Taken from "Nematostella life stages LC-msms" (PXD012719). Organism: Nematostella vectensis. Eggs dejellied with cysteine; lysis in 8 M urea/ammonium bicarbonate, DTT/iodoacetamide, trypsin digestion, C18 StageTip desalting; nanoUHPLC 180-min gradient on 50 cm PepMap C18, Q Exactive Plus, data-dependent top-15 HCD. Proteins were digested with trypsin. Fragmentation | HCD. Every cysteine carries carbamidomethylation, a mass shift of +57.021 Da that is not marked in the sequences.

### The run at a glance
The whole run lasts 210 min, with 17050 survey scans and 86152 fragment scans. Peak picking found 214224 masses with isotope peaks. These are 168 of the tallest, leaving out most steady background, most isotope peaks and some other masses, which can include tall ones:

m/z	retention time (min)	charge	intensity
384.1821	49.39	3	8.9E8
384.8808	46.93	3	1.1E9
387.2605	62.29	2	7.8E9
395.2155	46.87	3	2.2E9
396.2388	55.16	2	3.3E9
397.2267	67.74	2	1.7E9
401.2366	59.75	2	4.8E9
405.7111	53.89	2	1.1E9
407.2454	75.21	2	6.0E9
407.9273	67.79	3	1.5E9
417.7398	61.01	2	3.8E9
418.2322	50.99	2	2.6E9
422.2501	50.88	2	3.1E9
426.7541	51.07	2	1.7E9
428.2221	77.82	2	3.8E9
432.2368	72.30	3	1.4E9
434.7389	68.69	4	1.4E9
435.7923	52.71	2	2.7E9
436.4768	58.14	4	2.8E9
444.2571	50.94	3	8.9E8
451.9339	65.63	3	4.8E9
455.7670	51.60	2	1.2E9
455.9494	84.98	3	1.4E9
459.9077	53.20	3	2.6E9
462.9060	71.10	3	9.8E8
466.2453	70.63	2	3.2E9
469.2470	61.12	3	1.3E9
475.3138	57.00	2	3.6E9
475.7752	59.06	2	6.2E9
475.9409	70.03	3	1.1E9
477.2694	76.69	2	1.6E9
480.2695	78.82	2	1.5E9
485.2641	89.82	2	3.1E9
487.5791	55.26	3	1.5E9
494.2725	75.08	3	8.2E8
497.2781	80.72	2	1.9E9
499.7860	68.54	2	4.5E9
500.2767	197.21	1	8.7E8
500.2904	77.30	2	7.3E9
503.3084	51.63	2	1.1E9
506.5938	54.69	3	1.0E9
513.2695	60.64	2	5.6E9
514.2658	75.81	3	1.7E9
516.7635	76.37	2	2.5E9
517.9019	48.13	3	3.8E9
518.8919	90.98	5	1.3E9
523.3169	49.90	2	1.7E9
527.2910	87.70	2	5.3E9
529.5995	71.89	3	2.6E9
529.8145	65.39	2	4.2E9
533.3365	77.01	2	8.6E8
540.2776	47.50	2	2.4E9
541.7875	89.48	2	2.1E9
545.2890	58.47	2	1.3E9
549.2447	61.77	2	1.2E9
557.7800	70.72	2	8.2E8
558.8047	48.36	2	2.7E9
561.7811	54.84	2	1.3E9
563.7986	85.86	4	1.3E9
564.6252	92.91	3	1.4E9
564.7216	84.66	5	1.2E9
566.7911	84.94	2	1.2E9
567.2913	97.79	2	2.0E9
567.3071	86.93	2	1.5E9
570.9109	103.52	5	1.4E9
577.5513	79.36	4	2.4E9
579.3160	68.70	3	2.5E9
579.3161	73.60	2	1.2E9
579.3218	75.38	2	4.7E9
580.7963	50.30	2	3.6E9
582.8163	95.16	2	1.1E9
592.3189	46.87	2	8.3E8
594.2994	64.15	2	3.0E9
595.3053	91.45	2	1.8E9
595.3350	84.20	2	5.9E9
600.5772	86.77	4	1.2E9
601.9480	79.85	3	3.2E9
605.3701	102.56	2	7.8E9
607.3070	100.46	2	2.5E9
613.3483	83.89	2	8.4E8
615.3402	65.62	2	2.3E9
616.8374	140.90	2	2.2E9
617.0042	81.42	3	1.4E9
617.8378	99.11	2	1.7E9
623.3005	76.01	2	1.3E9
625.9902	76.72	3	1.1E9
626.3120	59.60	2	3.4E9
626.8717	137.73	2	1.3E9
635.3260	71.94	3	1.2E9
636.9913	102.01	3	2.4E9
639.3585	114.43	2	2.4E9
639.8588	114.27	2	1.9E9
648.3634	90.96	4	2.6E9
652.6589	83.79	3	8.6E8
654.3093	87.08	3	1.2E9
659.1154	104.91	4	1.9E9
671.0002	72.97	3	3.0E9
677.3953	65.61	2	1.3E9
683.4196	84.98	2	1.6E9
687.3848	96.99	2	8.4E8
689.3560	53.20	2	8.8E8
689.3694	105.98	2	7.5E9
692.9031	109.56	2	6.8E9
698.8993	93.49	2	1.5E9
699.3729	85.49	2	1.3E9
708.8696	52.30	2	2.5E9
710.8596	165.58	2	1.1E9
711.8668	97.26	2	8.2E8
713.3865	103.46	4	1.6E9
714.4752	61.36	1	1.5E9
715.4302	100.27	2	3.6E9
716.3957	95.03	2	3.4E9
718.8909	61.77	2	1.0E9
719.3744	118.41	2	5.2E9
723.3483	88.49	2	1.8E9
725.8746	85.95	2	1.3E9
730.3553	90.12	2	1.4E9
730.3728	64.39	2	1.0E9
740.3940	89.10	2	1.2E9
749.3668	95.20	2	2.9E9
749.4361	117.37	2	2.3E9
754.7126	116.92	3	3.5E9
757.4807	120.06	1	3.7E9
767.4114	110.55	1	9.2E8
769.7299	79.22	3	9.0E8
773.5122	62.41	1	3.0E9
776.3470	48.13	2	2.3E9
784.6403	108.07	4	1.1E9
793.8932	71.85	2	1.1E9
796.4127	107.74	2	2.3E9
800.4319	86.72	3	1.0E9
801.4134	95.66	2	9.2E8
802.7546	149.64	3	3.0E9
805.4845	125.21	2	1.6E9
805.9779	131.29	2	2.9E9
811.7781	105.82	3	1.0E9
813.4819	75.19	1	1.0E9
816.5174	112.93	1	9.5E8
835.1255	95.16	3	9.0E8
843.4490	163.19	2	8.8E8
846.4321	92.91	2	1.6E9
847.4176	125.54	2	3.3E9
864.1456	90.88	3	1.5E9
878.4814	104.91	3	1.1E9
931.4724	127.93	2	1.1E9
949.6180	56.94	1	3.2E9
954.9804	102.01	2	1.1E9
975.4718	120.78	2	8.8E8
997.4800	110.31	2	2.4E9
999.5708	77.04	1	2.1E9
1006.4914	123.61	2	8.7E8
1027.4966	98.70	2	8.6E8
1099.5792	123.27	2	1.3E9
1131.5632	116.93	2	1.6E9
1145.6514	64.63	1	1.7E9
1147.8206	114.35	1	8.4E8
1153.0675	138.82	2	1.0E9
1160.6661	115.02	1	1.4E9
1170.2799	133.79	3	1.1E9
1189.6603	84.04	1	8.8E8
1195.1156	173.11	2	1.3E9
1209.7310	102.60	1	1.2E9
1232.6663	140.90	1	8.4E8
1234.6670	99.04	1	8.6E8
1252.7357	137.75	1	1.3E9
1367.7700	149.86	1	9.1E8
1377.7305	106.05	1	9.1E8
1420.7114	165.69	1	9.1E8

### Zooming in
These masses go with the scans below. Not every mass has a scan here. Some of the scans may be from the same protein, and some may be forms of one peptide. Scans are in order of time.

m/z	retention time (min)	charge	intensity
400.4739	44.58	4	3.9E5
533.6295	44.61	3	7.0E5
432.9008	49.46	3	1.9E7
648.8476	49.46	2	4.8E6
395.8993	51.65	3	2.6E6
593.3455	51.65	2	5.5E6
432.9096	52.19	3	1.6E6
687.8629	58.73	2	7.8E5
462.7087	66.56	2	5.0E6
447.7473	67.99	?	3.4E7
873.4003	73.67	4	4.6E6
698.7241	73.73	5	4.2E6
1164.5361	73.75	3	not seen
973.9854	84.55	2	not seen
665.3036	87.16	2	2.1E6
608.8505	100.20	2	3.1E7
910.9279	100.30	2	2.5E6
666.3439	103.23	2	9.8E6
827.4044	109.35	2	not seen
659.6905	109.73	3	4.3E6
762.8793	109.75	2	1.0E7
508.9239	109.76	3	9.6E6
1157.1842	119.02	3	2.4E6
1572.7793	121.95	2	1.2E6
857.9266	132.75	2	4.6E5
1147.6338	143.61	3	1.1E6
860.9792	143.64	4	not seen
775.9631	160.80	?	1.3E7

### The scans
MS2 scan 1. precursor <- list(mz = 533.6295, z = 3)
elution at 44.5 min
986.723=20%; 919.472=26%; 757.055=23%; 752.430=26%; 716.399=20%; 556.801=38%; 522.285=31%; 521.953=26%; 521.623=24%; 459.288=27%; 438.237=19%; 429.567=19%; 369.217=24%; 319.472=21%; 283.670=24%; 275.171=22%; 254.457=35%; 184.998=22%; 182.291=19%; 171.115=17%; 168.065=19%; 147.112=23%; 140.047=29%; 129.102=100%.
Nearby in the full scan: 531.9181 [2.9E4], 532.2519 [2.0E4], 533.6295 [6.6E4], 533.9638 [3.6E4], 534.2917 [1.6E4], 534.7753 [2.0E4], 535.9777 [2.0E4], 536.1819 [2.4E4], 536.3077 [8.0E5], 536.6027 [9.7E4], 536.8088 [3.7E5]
Sequences that fit:
1. KKETPPTTQEAIQK - 90%
Explained peaks:
129.102 → b2++
147.112 → y1
275.171 → y2
283.670 → b5-H2O++
369.217 → b3-NH3
459.288 → y4
556.801 → y10++
716.399 → y6

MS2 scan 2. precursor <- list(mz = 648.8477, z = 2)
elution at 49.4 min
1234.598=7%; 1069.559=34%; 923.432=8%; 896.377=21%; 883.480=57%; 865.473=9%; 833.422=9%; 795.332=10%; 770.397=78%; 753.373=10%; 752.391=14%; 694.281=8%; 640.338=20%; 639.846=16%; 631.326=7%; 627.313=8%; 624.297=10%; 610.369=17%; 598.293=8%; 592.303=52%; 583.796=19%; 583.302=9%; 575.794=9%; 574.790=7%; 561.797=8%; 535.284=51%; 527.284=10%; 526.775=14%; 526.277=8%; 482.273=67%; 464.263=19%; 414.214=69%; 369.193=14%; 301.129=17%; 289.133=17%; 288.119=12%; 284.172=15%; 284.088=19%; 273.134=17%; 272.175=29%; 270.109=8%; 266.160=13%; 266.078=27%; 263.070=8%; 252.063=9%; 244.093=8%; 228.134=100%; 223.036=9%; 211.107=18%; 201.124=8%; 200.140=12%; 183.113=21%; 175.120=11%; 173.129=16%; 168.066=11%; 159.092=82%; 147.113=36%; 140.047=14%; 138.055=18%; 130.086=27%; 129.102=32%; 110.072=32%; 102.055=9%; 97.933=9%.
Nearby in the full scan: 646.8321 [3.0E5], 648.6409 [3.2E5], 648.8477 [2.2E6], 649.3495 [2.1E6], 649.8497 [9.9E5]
Sequences that fit:
1. INWICKPTHK - 99%
Explained peaks:
110.072 → imm. H
129.102 → y1-H2O
130.086 → y1-NH3
147.113 → y1
159.092 → imm. W
200.140 → a2
211.107 → b2-NH3
228.134 → b2
266.160 → y2-H2O
273.134 → internal-NW-CO
284.172 → y2
289.133 → internal-CK
301.129 → internal-NW
414.214 → b3
464.263 → y4-H2O
482.273 → y4
526.277 → y8-H2O++
526.775 → y8-NH3++
535.284 → y8++
575.794 → b9++
583.302 → y9-H2O++
583.796 → y9-NH3++
592.303 → y9++
610.369 → y5
639.846 → precursor-H2O++
640.338 → precursor-NH3++
752.391 → y6-H2O
753.373 → y6-NH3
770.397 → y6
865.473 → y7-H2O
883.480 → y7
1069.559 → y8

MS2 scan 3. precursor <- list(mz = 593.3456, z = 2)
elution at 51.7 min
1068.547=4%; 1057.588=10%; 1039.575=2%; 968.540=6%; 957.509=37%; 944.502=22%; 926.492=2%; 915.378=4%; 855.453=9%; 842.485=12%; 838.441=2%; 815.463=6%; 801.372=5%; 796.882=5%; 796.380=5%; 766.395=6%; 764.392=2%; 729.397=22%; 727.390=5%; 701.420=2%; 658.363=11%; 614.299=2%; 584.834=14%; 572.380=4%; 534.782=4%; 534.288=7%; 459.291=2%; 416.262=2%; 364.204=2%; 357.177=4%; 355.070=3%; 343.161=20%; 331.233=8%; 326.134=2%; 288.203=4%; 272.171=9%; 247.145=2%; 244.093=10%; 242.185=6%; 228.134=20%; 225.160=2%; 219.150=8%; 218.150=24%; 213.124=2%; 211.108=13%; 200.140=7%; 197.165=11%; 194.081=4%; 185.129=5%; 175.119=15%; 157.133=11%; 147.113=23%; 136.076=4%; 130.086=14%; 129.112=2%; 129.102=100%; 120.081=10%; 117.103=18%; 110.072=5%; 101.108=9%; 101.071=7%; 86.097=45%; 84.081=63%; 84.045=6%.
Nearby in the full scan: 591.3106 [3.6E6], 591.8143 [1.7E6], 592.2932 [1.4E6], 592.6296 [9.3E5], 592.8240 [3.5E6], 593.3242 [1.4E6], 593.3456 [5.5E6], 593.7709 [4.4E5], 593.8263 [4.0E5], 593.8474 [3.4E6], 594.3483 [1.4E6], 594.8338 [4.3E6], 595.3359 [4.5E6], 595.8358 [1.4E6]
Sequences that fit:
1. KIENELQIAK - 99%
Explained peaks:
84.045 → imm. E-H2O
84.081 → imm. K-NH3
86.097 → imm. L/I
101.071 → imm. Q
101.108 → a1
129.102 → y1-H2O
130.086 → y1-NH3
147.113 → y1
200.140 → y2-H2O
218.150 → y2
225.160 → b2-NH3
242.185 → b2
331.233 → y3
357.177 → internal-IEN
364.204 → b6++
459.291 → y4
572.380 → y5
584.834 → precursor-NH3++
701.420 → y6
727.390 → b6
815.463 → y7
838.441 → b7-NH3
855.453 → b7
926.492 → y8-H2O
944.502 → y8
968.540 → b8
1039.575 → b9
1057.588 → y9

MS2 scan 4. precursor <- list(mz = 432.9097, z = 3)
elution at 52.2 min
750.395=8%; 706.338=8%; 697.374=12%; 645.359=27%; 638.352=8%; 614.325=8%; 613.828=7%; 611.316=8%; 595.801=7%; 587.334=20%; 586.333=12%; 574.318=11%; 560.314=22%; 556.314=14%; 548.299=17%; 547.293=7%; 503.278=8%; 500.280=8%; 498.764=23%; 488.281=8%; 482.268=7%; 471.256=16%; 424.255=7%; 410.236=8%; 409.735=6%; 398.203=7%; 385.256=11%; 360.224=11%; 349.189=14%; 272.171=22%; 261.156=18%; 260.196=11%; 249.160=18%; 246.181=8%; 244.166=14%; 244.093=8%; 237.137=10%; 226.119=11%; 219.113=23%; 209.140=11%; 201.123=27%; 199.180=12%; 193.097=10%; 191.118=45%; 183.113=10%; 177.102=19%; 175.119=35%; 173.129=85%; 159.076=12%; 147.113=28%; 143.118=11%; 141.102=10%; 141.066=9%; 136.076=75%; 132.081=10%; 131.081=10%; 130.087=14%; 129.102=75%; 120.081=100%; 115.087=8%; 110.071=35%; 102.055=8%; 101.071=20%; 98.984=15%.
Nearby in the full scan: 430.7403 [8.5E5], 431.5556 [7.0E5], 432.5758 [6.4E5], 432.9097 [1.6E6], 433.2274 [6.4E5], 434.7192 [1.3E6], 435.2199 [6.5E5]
Sequences that fit:
1. LKAFQGYQVNK via the M+1 peak - 85%
Explained peaks:
101.071 → imm. Q
120.081 → imm. F
129.102 → y1-H2O
130.087 → y1-NH3
131.081 → y2++
136.076 → imm. Y
147.113 → y1
261.156 → y2
360.224 → y3
471.256 → y4-NH3
488.281 → y4

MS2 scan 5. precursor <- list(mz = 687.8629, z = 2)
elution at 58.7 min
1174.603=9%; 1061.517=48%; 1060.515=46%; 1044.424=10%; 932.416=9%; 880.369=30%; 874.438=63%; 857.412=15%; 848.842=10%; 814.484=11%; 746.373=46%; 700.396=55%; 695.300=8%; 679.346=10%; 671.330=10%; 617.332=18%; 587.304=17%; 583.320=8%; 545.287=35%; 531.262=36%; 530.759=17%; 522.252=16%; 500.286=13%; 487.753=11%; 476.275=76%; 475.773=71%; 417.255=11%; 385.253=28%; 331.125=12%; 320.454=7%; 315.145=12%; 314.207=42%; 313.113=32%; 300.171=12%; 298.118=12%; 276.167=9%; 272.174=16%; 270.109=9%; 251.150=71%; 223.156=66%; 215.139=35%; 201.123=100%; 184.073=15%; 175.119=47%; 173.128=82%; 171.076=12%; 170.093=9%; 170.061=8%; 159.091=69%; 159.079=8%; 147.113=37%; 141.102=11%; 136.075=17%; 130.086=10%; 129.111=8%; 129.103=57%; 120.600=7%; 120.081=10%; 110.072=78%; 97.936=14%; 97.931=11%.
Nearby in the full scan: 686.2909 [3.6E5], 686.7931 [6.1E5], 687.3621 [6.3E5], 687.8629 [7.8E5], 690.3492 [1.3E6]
Sequences that fit:
1. SLIWQEAENRK via the M+1 peak - 99%
Explained peaks:
129.103 → y1-H2O
130.086 → y1-NH3
147.113 → y1
159.091 → imm. W
173.128 → a2
201.123 → b2
314.207 → b3
417.255 → y3
500.286 → b4
522.252 → y8-NH3++
530.759 → y8++
531.262 → y8++ iso1
587.304 → y9++
617.332 → y5
746.373 → y6
857.412 → y7-NH3
874.438 → y7
1060.515 → y8
1061.517 → y8 iso1

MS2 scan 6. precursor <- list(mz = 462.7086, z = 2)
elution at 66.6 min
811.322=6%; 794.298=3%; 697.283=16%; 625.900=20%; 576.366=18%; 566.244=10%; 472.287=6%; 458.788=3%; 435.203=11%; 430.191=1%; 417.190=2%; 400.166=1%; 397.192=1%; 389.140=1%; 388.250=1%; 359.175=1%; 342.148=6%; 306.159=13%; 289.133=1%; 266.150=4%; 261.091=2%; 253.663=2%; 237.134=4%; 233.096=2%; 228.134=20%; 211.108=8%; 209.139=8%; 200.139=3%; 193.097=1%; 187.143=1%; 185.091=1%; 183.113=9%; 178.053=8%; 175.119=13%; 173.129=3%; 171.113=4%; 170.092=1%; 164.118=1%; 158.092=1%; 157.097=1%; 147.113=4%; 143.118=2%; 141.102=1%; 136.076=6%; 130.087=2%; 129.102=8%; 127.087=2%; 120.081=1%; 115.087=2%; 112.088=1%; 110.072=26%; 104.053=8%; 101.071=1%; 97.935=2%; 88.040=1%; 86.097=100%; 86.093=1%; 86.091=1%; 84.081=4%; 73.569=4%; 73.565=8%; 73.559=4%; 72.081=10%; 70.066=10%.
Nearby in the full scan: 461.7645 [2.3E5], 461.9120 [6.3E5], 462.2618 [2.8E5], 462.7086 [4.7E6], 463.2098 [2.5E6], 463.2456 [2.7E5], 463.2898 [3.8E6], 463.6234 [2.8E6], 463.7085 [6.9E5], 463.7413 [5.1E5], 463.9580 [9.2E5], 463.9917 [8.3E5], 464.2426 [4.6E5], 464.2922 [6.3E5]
Sequences that fit:
1. LNMMEMR - 99%
Explained peaks:
86.097 → imm. L/I
104.053 → imm. M
112.088 → imm. R-NH3
158.092 → y1-NH3
175.119 → y1
200.139 → a2
211.108 → b2-NH3
228.134 → b2
233.096 → internal-ME-CO
261.091 → internal-ME
289.133 → y2-NH3
306.159 → y2
342.148 → b3-NH3
359.175 → b3
417.190 → y3-H2O
435.203 → y3
566.244 → y4
697.283 → y5
794.298 → y6-NH3
811.322 → y6

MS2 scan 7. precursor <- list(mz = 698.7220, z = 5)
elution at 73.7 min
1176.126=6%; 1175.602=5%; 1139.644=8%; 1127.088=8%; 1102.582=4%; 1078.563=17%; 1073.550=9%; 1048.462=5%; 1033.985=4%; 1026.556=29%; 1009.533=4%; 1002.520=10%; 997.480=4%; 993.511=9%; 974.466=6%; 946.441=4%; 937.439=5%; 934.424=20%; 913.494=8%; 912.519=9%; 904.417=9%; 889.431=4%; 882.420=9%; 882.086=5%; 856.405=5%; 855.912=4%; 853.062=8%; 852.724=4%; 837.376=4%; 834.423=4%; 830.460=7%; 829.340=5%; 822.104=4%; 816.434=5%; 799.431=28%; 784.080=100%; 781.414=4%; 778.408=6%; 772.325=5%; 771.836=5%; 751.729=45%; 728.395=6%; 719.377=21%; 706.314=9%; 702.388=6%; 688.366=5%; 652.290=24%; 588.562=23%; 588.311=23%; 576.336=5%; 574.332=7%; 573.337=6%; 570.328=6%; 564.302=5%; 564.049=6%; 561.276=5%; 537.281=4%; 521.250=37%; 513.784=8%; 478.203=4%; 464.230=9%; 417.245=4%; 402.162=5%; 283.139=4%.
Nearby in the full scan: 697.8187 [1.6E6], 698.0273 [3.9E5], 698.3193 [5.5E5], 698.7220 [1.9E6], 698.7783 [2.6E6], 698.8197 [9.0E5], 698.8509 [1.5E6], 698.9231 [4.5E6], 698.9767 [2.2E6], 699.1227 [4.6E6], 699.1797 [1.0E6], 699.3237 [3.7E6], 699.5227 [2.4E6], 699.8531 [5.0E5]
Sequences that fit:
1. DANTTEVDPDTKHPVVIDMPEHNPGQMGGTMR - 90%
Explained peaks:
283.139 → internal-PGQ
402.162 → b4
464.230 → y4
478.203 → internal-PEHN
521.250 → y5
652.290 → y6
706.314 → y13++
771.836 → y14++
829.340 → y15++
837.376 → y8
852.724 → b23+++
853.062 → b23+++ iso1
882.086 → y24+++
882.420 → y24+++ iso1
934.424 → y9
974.466 → b18++
1048.462 → y10

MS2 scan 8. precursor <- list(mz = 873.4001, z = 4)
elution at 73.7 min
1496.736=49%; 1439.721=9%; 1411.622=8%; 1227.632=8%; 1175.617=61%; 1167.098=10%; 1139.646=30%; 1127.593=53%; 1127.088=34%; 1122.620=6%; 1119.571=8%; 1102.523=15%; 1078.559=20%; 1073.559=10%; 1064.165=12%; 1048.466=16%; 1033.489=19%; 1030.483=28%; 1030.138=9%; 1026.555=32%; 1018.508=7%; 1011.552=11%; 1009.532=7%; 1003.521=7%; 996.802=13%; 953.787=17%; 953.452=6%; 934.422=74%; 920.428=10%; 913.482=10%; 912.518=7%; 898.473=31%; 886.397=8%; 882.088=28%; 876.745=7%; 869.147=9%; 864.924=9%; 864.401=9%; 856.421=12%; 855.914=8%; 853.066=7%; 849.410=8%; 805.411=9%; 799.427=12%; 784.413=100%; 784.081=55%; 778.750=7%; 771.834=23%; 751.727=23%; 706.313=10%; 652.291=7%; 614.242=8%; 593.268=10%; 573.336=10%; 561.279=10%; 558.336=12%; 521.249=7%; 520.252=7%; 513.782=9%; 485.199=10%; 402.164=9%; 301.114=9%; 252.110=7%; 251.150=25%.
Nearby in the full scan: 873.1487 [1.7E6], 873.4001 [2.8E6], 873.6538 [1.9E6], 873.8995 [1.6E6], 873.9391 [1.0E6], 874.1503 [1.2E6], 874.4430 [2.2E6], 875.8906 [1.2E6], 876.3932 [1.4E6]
Sequences that fit:
1. DANTTEVDPDTKHPVVIDMPEHNPGQMGGTMR via the M+1 peak - 90%
Explained peaks:
301.114 → b3
402.164 → b4
485.199 → b5-H2O
521.249 → y5
593.268 → y11++
614.242 → b6-H2O
652.291 → y6
706.313 → y13++
771.834 → y14++
882.088 → y24+++
920.428 → y25+++
934.422 → y9
953.452 → y26+++
953.787 → y26+++ iso1
1033.489 → y19++
1048.466 → y10
1411.622 → y13

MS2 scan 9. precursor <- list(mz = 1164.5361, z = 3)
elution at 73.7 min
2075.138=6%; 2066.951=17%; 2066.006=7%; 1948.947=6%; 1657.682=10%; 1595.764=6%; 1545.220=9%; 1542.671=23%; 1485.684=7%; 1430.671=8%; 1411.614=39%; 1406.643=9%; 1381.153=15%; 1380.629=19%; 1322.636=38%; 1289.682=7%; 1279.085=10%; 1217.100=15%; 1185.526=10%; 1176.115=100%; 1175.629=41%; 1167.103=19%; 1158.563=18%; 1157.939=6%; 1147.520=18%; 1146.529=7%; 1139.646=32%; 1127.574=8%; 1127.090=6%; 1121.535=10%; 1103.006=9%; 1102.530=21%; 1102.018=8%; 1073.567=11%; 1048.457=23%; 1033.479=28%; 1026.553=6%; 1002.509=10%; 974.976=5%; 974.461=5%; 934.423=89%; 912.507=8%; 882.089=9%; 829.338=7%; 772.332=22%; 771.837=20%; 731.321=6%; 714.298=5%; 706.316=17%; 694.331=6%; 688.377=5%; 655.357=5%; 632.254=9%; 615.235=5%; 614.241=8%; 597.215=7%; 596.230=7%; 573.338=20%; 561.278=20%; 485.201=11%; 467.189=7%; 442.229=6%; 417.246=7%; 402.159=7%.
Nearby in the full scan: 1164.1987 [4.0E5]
Sequences that fit:
1. DANTTEVDPDTKHPVVIDMPEHNPGQMGGTMR via the M+2 peak - 90%
Explained peaks:
402.159 → b4
442.229 → internal-PDTK
485.201 → b5-H2O
614.241 → b6-H2O
615.235 → b6-NH3
632.254 → b6
706.316 → y13++
714.298 → b7-NH3
731.321 → b7
771.837 → y14++
772.332 → y14++ iso1
829.338 → y15++
934.423 → y9
974.461 → b18++
1033.479 → y19++
1048.457 → y10
1102.018 → y20++
1185.526 → y11
1322.636 → y24++
1406.643 → b13-H2O
1411.614 → y13
1485.684 → y27-NH3++
1542.671 → y14
1657.682 → y15

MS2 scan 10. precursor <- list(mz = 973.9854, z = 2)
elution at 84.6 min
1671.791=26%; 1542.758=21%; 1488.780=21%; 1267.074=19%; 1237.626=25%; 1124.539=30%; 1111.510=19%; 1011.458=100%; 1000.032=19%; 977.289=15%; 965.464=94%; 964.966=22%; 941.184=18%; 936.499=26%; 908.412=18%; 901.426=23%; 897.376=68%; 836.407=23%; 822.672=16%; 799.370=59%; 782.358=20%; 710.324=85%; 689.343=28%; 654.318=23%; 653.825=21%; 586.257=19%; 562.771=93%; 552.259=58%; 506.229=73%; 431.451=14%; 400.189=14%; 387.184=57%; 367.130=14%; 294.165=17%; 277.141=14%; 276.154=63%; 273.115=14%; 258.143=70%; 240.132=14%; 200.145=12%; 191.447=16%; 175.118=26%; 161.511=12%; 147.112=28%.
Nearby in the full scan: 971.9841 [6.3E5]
Sequences that fit:
1. HRYEVNPDLISAFEEK - 99%
Explained peaks:
147.112 → y1
258.143 → y2-H2O
276.154 → y2
277.141 → b2-NH3
294.165 → b2
387.184 → y3-H2O
506.229 → b8++
552.259 → y4
562.771 → b9++
653.825 → b11-H2O++
654.318 → b11-NH3++
689.343 → b12-H2O++
710.324 → y6
782.358 → b6-NH3
799.370 → b6
836.407 → b14++
936.499 → y8
964.966 → precursor-H2O++
965.464 → precursor-NH3++
1011.458 → b8
1124.539 → b9
1237.626 → b10
1542.758 → b13
1671.791 → b14

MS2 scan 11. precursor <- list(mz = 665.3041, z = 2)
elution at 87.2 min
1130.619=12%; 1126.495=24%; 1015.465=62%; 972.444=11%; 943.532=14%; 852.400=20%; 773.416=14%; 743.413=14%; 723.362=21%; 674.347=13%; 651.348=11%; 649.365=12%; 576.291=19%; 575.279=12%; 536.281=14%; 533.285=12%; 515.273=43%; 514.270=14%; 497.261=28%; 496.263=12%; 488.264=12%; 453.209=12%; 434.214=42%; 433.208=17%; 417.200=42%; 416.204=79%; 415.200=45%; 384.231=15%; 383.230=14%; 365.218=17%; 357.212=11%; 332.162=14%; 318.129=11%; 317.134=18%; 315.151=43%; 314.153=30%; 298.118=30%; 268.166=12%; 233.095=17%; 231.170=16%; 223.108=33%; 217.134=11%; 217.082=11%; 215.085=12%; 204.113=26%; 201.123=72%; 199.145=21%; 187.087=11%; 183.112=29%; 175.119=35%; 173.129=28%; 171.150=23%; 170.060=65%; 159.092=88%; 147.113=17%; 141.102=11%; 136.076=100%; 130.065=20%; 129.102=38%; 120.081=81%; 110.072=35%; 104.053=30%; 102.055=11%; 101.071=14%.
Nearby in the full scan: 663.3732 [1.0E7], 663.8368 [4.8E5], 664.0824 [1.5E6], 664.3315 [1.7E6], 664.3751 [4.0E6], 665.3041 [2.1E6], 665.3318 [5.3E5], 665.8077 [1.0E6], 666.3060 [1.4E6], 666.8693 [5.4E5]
Sequences that fit:
1. WQYEFCQIR - 99%
Explained peaks:
101.071 → imm. Q
102.055 → imm. E
120.081 → imm. F
136.076 → imm. Y
159.092 → imm. W
175.119 → y1
298.118 → b2-NH3
576.291 → y4
723.362 → y5
852.400 → y6
1015.465 → y7
1126.495 → y8-NH3

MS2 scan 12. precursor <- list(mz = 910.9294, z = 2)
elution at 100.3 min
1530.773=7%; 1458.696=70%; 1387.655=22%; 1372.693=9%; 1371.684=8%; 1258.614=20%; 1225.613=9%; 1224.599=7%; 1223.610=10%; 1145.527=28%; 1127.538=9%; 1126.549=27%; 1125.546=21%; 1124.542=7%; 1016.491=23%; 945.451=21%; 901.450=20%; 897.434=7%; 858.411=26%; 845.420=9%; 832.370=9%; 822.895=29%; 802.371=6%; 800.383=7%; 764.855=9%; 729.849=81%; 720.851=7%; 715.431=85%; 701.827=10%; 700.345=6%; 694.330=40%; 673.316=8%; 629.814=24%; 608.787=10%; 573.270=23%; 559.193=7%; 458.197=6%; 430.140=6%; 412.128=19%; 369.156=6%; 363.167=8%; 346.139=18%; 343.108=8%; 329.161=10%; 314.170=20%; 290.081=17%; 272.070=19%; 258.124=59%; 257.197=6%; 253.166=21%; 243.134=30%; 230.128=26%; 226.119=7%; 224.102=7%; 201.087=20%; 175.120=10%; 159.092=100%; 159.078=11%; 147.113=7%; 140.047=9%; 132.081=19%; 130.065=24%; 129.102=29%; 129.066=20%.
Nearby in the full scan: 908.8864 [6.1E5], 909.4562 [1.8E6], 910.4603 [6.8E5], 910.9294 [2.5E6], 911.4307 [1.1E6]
Sequences that fit:
1. KKTEDDDLAELEAWAS - 99%
Explained peaks:
159.078 → y2-H2O
159.092 → imm. W
201.087 → internal-AE
230.128 → internal-AW-CO
243.134 → internal-EL
257.197 → b2
258.124 → internal-AW
314.170 → internal-LAE
329.161 → internal-AWA
363.167 → y3
573.270 → b10++
629.814 → b11++
694.330 → b12++
720.851 → b13-H2O++
729.849 → b13++
822.895 → b14++
832.370 → b7
858.411 → b15++
945.451 → b8
1016.491 → b9
1127.538 → b10-H2O
1145.527 → b10
1258.614 → b11
1387.655 → b12
1458.696 → b13

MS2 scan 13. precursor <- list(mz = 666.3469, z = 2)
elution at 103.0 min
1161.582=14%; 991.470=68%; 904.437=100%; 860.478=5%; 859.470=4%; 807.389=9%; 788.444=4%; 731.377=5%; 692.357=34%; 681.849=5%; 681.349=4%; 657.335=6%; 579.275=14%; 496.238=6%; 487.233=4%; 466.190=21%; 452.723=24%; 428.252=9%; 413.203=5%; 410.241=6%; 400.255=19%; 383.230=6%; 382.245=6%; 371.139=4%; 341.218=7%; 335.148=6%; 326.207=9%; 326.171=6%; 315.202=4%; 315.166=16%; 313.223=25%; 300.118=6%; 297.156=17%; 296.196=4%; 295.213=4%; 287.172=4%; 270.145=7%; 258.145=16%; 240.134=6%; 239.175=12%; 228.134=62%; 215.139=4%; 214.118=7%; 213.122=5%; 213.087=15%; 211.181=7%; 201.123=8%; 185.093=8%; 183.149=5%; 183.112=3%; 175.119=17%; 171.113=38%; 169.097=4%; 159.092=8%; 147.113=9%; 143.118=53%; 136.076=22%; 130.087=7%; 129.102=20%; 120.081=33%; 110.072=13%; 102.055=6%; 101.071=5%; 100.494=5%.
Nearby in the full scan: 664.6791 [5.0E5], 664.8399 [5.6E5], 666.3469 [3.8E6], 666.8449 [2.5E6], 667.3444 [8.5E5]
Sequences that fit:
1. GLGLSPDLIMCR - 99%
Explained peaks:
143.118 → a2
171.113 → b2
175.119 → y1
183.112 → internal-LS-H2O
185.093 → internal-SP
201.123 → internal-LS
213.087 → internal-PD
228.134 → b3
240.134 → internal-GLS-H2O
258.145 → internal-GLS
300.118 → internal-SPD
313.223 → a4
326.171 → internal-PDL
335.148 → y2
341.218 → b4
400.255 → a5
410.241 → b5-H2O
413.203 → internal-LSPD
428.252 → b5
452.723 → y7++
466.190 → y3
487.233 → y8-H2O++
496.238 → y8++
579.275 → y4
657.335 → precursor-H2O++
692.357 → y5
807.389 → y6
904.437 → y7
991.470 → y8
1161.582 → y10

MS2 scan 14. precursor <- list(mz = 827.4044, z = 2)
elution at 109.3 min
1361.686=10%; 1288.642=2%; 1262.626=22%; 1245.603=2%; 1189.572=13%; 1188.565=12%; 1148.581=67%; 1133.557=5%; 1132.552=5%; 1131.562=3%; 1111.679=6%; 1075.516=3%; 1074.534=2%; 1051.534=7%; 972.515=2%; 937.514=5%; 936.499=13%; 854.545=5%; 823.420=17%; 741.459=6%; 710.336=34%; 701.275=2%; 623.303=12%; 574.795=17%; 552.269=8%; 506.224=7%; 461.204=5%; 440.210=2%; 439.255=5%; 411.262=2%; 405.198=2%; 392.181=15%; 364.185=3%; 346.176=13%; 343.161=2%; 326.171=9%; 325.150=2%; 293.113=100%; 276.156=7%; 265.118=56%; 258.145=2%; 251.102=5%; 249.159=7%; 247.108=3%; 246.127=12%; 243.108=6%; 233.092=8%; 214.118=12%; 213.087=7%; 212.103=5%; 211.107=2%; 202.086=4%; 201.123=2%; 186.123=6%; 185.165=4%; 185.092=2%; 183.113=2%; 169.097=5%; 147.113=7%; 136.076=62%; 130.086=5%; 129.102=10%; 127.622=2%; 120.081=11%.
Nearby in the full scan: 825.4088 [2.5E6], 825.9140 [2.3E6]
Against scan 10, this peptide measures about 293.16 Da lighter. The peaks in common include scan 10's y1, y2, y4, y6 and y8.
Sequences that fit:
1. YEVNPDLISAFEEK - 99%
Explained peaks:
120.081 → imm. F
129.102 → y1-H2O
130.086 → y1-NH3
136.076 → imm. Y
147.113 → y1
183.113 → internal-IS-H2O
185.092 → internal-PD-CO
186.123 → internal-VN-CO
201.123 → internal-IS
212.103 → internal-NP
213.087 → internal-PD
214.118 → internal-VN
258.145 → y2-H2O
265.118 → a2
276.156 → y2
293.113 → b2
325.150 → internal-EVN-H2O
326.171 → internal-PDL
343.161 → internal-EVN
364.185 → a3
392.181 → b3
405.198 → y3
439.255 → internal-PDLI
506.224 → b4
552.269 → y4
574.795 → y10++
623.303 → y5
701.275 → b6-NH3
710.336 → y6
823.420 → y7
936.499 → y8
1051.534 → y9
1131.562 → y10-NH3
1148.581 → y10
1245.603 → y11-NH3
1262.626 → y11
1361.686 → y12

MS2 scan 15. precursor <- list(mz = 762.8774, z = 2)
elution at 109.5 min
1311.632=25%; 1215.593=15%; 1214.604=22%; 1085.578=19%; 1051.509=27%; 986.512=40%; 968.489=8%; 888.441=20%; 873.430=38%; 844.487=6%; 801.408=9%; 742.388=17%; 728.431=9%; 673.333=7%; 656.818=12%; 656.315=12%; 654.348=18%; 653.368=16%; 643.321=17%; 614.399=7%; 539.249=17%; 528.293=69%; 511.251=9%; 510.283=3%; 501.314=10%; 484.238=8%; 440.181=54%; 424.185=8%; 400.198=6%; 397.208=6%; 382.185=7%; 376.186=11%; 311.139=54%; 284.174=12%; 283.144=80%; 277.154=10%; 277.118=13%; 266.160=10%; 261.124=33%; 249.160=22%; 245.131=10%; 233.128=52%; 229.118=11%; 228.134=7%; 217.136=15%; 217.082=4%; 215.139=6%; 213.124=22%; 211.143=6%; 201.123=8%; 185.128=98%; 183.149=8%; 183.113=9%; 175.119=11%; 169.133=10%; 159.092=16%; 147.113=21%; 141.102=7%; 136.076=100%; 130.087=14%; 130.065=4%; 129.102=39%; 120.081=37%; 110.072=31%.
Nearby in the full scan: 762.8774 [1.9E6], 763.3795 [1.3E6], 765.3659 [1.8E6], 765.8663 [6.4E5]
Sequences that fit:
1. YFEVIMVDPFHK - 90%
Explained peaks:
110.072 → imm. H
120.081 → imm. F
129.102 → y1-H2O
130.087 → y1-NH3
136.076 → imm. Y
147.113 → y1
201.123 → internal-EV-CO
217.136 → internal-IM-CO
229.118 → internal-EV
245.131 → internal-IM
266.160 → y2-H2O
277.118 → internal-FE
283.144 → a2
284.174 → y2
311.139 → b2
376.186 → internal-FEV
382.185 → internal-PFH
440.181 → b3
510.283 → y4-H2O
511.251 → a4
528.293 → y4
539.249 → b4
643.321 → y5
742.388 → y6
873.430 → y7
986.512 → y8
1085.578 → y9

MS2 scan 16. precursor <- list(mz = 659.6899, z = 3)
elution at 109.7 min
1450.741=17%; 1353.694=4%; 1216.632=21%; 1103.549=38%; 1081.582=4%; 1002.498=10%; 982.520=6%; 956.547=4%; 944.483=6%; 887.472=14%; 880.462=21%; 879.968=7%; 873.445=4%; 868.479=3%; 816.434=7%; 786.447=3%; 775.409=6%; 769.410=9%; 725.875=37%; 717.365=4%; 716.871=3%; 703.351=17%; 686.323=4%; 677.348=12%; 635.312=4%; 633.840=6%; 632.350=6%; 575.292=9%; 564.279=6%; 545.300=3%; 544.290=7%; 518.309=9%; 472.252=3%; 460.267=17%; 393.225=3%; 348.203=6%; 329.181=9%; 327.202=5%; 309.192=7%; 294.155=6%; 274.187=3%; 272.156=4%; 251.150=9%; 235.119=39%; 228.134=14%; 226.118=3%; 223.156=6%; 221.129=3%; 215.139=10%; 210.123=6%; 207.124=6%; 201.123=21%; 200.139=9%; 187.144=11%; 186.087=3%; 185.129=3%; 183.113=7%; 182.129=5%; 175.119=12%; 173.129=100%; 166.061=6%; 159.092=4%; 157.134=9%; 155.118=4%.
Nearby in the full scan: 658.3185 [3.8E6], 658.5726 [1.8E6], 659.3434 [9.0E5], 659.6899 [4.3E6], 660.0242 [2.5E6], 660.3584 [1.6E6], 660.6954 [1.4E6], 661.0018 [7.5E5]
Sequences that fit:
1. TVQVVPHITDAIQDWVR - 99%
Explained peaks:
157.134 → internal-AI-CO
159.092 → imm. W
173.129 → a2
175.119 → y1
183.113 → b2-H2O
185.129 → internal-AI
187.144 → internal-IT-CO
200.139 → internal-VQ-CO
201.123 → b2
207.124 → internal-PH-CO
215.139 → internal-IT
223.156 → internal-HI-CO
228.134 → internal-VQ
235.119 → internal-PH
251.150 → internal-HI
274.187 → y2
327.202 → internal-VQV
329.181 → b3
348.203 → internal-PHI
460.267 → y3
564.279 → internal-PHITD
575.292 → y4
635.312 → internal-PHITDA
677.348 → y11++
686.323 → y5-NH3
703.351 → y5
716.871 → y12-H2O++
717.365 → y12-NH3++
725.875 → y12++
775.409 → y13++
816.434 → y6
879.968 → y15-H2O++
880.462 → y15-NH3++
887.472 → y7
1002.498 → y8
1103.549 → y9
1216.632 → y10
1353.694 → y11
1450.741 → y12

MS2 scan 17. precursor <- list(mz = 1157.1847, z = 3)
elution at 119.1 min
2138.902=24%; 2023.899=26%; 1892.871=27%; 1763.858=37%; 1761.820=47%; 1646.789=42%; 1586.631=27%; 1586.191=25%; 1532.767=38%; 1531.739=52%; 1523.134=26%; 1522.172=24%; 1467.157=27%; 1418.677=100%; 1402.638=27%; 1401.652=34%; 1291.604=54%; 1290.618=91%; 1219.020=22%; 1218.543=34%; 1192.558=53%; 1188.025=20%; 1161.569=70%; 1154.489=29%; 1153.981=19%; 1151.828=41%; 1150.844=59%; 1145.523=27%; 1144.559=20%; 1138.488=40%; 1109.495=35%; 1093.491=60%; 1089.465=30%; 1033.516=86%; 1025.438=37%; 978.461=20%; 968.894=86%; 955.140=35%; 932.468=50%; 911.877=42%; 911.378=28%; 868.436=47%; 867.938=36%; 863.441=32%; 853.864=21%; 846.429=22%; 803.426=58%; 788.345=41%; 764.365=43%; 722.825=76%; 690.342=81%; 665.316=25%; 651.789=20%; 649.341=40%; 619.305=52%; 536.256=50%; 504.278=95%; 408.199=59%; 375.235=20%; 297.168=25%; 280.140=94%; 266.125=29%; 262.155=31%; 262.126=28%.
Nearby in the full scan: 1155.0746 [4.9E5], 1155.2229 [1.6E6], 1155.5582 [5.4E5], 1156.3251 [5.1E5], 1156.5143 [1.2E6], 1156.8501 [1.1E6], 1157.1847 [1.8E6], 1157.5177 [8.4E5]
Sequences that fit:
1. AAHQQLDVDDVHDMMDDIQEQTELADEISR via the M+2 peak - 99%
Explained peaks:
262.155 → y2
266.125 → internal-HQ
280.140 → b3
375.235 → y3
408.199 → b4
504.278 → y4
536.256 → b5
619.305 → y5
649.341 → b6
665.316 → b12++
690.342 → y6
722.825 → b13++
764.365 → b7
788.345 → b14++
803.426 → y7
853.864 → b15++
863.441 → b8
911.378 → b16++
911.877 → b16++ iso1
932.468 → y8
968.894 → b17++
978.461 → b9
1025.438 → b18++
1033.516 → y9
1089.465 → b19++
1093.491 → b10
1138.488 → y19++
1144.559 → y10-NH3
1150.844 → precursor-NH3+++
1153.981 → b20++
1154.489 → b20++ iso1
1161.569 → y10
1188.025 → y20++
1192.558 → b11
1290.618 → y11
1401.652 → y12-NH3
1418.677 → y12
1522.172 → y26-NH3++
1586.191 → y27-NH3++
1646.789 → y14
1761.820 → y15
1892.871 → y16
2023.899 → y17
2138.902 → y18

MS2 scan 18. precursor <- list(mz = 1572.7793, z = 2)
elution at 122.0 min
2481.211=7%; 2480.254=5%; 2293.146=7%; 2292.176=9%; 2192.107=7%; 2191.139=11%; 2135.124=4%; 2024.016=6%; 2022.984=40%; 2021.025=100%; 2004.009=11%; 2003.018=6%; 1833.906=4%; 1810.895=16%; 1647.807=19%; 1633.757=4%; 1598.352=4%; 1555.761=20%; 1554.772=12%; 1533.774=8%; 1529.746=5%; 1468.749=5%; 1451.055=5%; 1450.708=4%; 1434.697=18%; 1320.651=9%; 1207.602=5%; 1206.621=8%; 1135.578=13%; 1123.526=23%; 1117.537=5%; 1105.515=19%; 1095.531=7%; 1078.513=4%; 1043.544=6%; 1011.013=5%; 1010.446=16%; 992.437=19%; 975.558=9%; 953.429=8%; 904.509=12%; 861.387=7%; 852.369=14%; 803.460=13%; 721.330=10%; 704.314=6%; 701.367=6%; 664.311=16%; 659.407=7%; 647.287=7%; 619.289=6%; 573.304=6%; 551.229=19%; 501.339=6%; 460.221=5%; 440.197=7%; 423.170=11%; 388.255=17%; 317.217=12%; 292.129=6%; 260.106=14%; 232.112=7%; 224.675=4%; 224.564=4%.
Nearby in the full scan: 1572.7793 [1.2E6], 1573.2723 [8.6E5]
Sequences that fit:
1. CVYQLGMTGIPIYNVNNACATGSSALALGK via the M+1 peak - 99%
Explained peaks:
232.112 → a2
260.106 → b2
292.129 → internal-YQ
317.217 → y3
388.255 → y4
423.170 → b3
501.339 → y5
551.229 → b4
647.287 → b5-NH3
659.407 → y7
664.311 → b5
701.367 → internal-PIYNVN
704.314 → b6-NH3
721.330 → b6
803.460 → y9
852.369 → b7
904.509 → y10
953.429 → b8
975.558 → y11
992.437 → b9-H2O
1010.446 → b9
1011.013 → y20++
1095.531 → a10
1105.515 → b10-H2O
1123.526 → b10
1135.578 → y12
1206.621 → y13
1320.651 → y14
1434.697 → y15
1533.774 → y16
1647.807 → y17
1810.895 → y18
2003.018 → y20-H2O
2004.009 → y20-NH3
2021.025 → y20
2191.139 → y22
2292.176 → y23
2480.254 → y25

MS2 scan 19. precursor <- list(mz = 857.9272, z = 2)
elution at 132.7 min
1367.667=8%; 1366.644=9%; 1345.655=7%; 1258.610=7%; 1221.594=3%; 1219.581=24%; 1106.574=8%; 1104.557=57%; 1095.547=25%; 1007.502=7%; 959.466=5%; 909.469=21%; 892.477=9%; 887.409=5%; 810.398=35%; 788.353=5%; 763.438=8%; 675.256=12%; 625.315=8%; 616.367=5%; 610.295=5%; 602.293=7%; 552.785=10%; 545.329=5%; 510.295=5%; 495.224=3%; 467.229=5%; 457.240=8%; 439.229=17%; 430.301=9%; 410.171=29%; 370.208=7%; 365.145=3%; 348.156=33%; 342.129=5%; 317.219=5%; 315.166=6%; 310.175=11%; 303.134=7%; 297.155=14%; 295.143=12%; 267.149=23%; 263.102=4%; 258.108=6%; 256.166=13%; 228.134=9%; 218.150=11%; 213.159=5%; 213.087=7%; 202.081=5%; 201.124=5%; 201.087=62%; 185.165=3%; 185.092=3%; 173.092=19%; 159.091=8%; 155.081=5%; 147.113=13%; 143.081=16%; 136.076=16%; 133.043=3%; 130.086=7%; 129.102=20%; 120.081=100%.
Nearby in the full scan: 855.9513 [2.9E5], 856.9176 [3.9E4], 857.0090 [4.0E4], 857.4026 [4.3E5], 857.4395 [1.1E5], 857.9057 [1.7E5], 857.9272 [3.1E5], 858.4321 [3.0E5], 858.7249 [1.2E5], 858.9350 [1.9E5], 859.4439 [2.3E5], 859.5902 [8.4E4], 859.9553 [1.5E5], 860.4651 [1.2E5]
Sequences that fit:
1. (carb)-VLNSYWVGQDSIYK - 90%
Explained peaks:
129.102 → y1-H2O
130.086 → y1-NH3
136.076 → imm. Y
143.081 → b1
147.113 → y1
159.091 → imm. W
256.166 → b2
297.155 → internal-LNS-H2O
310.175 → y2
315.166 → internal-LNS
365.145 → internal-NSY
370.208 → b3
439.229 → b4-H2O
457.240 → b4
510.295 → y4
602.293 → b5-H2O
625.315 → y5
810.398 → y7
909.469 → y8
1095.547 → y9
1258.610 → y10
1345.655 → y11

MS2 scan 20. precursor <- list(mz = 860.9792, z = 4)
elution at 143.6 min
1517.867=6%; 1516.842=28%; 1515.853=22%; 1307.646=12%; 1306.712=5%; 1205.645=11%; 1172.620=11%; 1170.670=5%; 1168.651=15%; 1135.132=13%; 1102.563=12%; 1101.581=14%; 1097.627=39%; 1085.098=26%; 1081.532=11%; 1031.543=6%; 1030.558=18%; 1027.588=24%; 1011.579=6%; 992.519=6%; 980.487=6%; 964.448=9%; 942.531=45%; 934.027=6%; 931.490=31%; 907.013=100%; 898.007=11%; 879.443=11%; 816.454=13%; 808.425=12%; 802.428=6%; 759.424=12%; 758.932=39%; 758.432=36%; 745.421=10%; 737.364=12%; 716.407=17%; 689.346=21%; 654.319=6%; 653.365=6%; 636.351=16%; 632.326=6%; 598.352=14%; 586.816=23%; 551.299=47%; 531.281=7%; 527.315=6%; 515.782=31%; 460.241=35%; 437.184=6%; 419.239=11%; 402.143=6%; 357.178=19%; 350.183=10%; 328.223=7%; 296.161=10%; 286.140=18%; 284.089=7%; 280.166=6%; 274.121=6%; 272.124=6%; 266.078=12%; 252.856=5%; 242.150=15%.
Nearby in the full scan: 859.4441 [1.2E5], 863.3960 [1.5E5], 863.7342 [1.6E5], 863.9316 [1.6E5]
Sequences that fit:
1. TLIQAAFADVAAVDGLAPTVPLHAPVVIGTAPSEK via the M+1 peak - 99%
Explained peaks:
242.150 → internal-IQ
272.124 → internal-VDG
286.140 → internal-ADV
328.223 → b3
357.178 → internal-ADVA
419.239 → internal-PLHA
460.241 → y4
527.315 → b5
531.281 → y5
598.352 → b6
632.326 → y6
653.365 → y13++
689.346 → y7
745.421 → b7
758.432 → y15++
758.932 → y15++ iso1
802.428 → y8
816.454 → b8
898.007 → y18-H2O++
907.013 → y18++
931.490 → b9
934.027 → y19-NH3++
942.531 → y19++
1027.588 → y21++
1030.558 → b10
1085.098 → y22++
1097.627 → y11
1101.581 → b11
1168.651 → y12
1172.620 → b12
1515.853 → y15

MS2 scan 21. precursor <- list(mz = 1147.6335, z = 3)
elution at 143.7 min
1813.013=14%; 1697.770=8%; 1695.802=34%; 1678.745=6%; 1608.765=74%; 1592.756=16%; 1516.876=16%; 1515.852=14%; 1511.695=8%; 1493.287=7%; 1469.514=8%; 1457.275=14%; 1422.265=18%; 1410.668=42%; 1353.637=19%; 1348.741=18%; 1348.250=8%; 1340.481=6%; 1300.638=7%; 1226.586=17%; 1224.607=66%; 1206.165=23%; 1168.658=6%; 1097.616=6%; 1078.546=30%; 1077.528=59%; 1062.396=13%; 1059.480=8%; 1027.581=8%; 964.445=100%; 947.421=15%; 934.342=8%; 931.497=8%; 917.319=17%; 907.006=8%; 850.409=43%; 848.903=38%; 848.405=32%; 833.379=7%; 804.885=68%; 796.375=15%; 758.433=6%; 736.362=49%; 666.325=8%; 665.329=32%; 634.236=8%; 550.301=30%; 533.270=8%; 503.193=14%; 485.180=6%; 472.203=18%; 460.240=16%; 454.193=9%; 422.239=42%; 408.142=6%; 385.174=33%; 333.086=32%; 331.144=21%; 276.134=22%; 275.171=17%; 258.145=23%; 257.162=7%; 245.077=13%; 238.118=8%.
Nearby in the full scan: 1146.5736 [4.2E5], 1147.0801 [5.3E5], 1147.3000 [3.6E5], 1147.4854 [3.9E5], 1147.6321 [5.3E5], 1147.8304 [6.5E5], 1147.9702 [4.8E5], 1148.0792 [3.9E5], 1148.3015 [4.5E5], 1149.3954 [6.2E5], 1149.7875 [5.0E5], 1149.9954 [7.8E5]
Sequences that fit:
1. TLIQAAFADVAAVDGLAPTVPLHAPVVIGTAPSEK via the M+1 peak - 90%
Explained peaks:
258.145 → y2-H2O
460.240 → y4
758.433 → y15++
907.006 → y18++
931.497 → b9
1027.581 → y21++
1097.616 → y11
1168.658 → y12
1348.250 → y28++
1348.741 → y28++ iso1
1457.275 → y30++
1515.852 → y15
1813.013 → y18

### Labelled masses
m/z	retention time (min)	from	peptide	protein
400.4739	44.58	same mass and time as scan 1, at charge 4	KKETPPTTQEAIQK	Charged multivesicular body protein 4b (A7RMK0)
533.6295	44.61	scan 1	KKETPPTTQEAIQK	Charged multivesicular body protein 4b (A7RMK0)
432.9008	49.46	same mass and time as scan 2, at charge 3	INWICKPTHK	Ribosomal protein L15 (A7SWD4)
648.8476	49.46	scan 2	INWICKPTHK	Ribosomal protein L15 (A7SWD4)
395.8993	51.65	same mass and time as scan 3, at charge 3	KIENELQIAK	Charged multivesicular body protein 4b (A7RMK0)
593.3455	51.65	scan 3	KIENELQIAK	Charged multivesicular body protein 4b (A7RMK0)
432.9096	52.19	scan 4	LKAFQGYQVNK via the M+1 peak	ornithine carbamoyltransferase (A7RV06)
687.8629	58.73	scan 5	SLIWQEAENRK via the M+1 peak	ornithine carbamoyltransferase (A7RV06)
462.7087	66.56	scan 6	LNMMEMR	CTP synthase (A7RPD3)
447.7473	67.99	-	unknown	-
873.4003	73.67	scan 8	DANTTEVDPDTKHPVVIDMPEHNPGQMGGTMR via the M+1 peak	CTP synthase (A7RPD3)
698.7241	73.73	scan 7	DANTTEVDPDTKHPVVIDMPEHNPGQMGGTMR	CTP synthase (A7RPD3)
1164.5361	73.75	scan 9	DANTTEVDPDTKHPVVIDMPEHNPGQMGGTMR via the M+2 peak	CTP synthase (A7RPD3)
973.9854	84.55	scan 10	HRYEVNPDLISAFEEK	CTP synthase (A7RPD3)
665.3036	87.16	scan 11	WQYEFCQIR	Uncharacterized protein (A7SH92)
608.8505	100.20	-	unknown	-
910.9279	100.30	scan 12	KKTEDDDLAELEAWAS	Charged multivesicular body protein 4b (A7RMK0)
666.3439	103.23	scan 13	GLGLSPDLIMCR	CTP synthase (A7RPD3)
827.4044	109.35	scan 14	YEVNPDLISAFEEK	CTP synthase (A7RPD3)
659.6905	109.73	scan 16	TVQVVPHITDAIQDWVR	CTP synthase (A7RPD3)
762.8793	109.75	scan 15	YFEVIMVDPFHK	Ribosomal protein L15 (A7SWD4)
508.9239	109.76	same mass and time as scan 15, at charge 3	YFEVIMVDPFHK	Ribosomal protein L15 (A7SWD4)
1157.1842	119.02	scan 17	AAHQQLDVDDVHDMMDDIQEQTELADEISR via the M+2 peak	Charged multivesicular body protein 4b (A7RMK0)
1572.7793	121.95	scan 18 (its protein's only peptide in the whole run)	CVYQLGMTGIPIYNVNNACATGSSALALGK via the M+1 peak	Sterol carrier protein 2 (A7S6P2) (rests on one peptide)
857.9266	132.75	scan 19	(carb)-VLNSYWVGQDSIYK	Ribosomal protein L15 (A7SWD4)
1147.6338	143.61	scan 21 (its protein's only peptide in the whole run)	TLIQAAFADVAAVDGLAPTVPLHAPVVIGTAPSEK via the M+1 peak	REJ domain-containing protein (A7SLH6) (rests on one peptide)
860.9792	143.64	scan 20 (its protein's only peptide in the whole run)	TLIQAAFADVAAVDGLAPTVPLHAPVVIGTAPSEK via the M+1 peak	REJ domain-containing protein (A7SLH6) (rests on one peptide)
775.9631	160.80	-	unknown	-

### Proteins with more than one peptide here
- Scans 1, 3, 12 and 17: 4 peptides of Charged multivesicular body protein 4b (NEMVEDRAFT_v1g239385, A7RMK0). These scans cover residues 8-21, 39-48, 111-140 and 200-215 of its 215 residues.
- Scans 2, 15 and 19: 3 peptides of Ribosomal protein L15 (NEMVEDRAFT_v1g194235, A7SWD4). These scans cover residues 115-140 and 148-157 of its 204 residues.
- Scans 4 and 5: 2 peptides of ornithine carbamoyltransferase (NEMVEDRAFT_v1g182282, A7RV06). These scans cover residues 293-303 and 336-346 of its 369 residues.
- Scans 6, 7, 8, 9, 10, 13, 14 and 16: 6 peptides of CTP synthase (NEMVEDRAFT_v1g239752, A7RPD3). These scans cover residues 81-97, 176-187, 240-246, 390-421 and 453-468 of its 563 residues.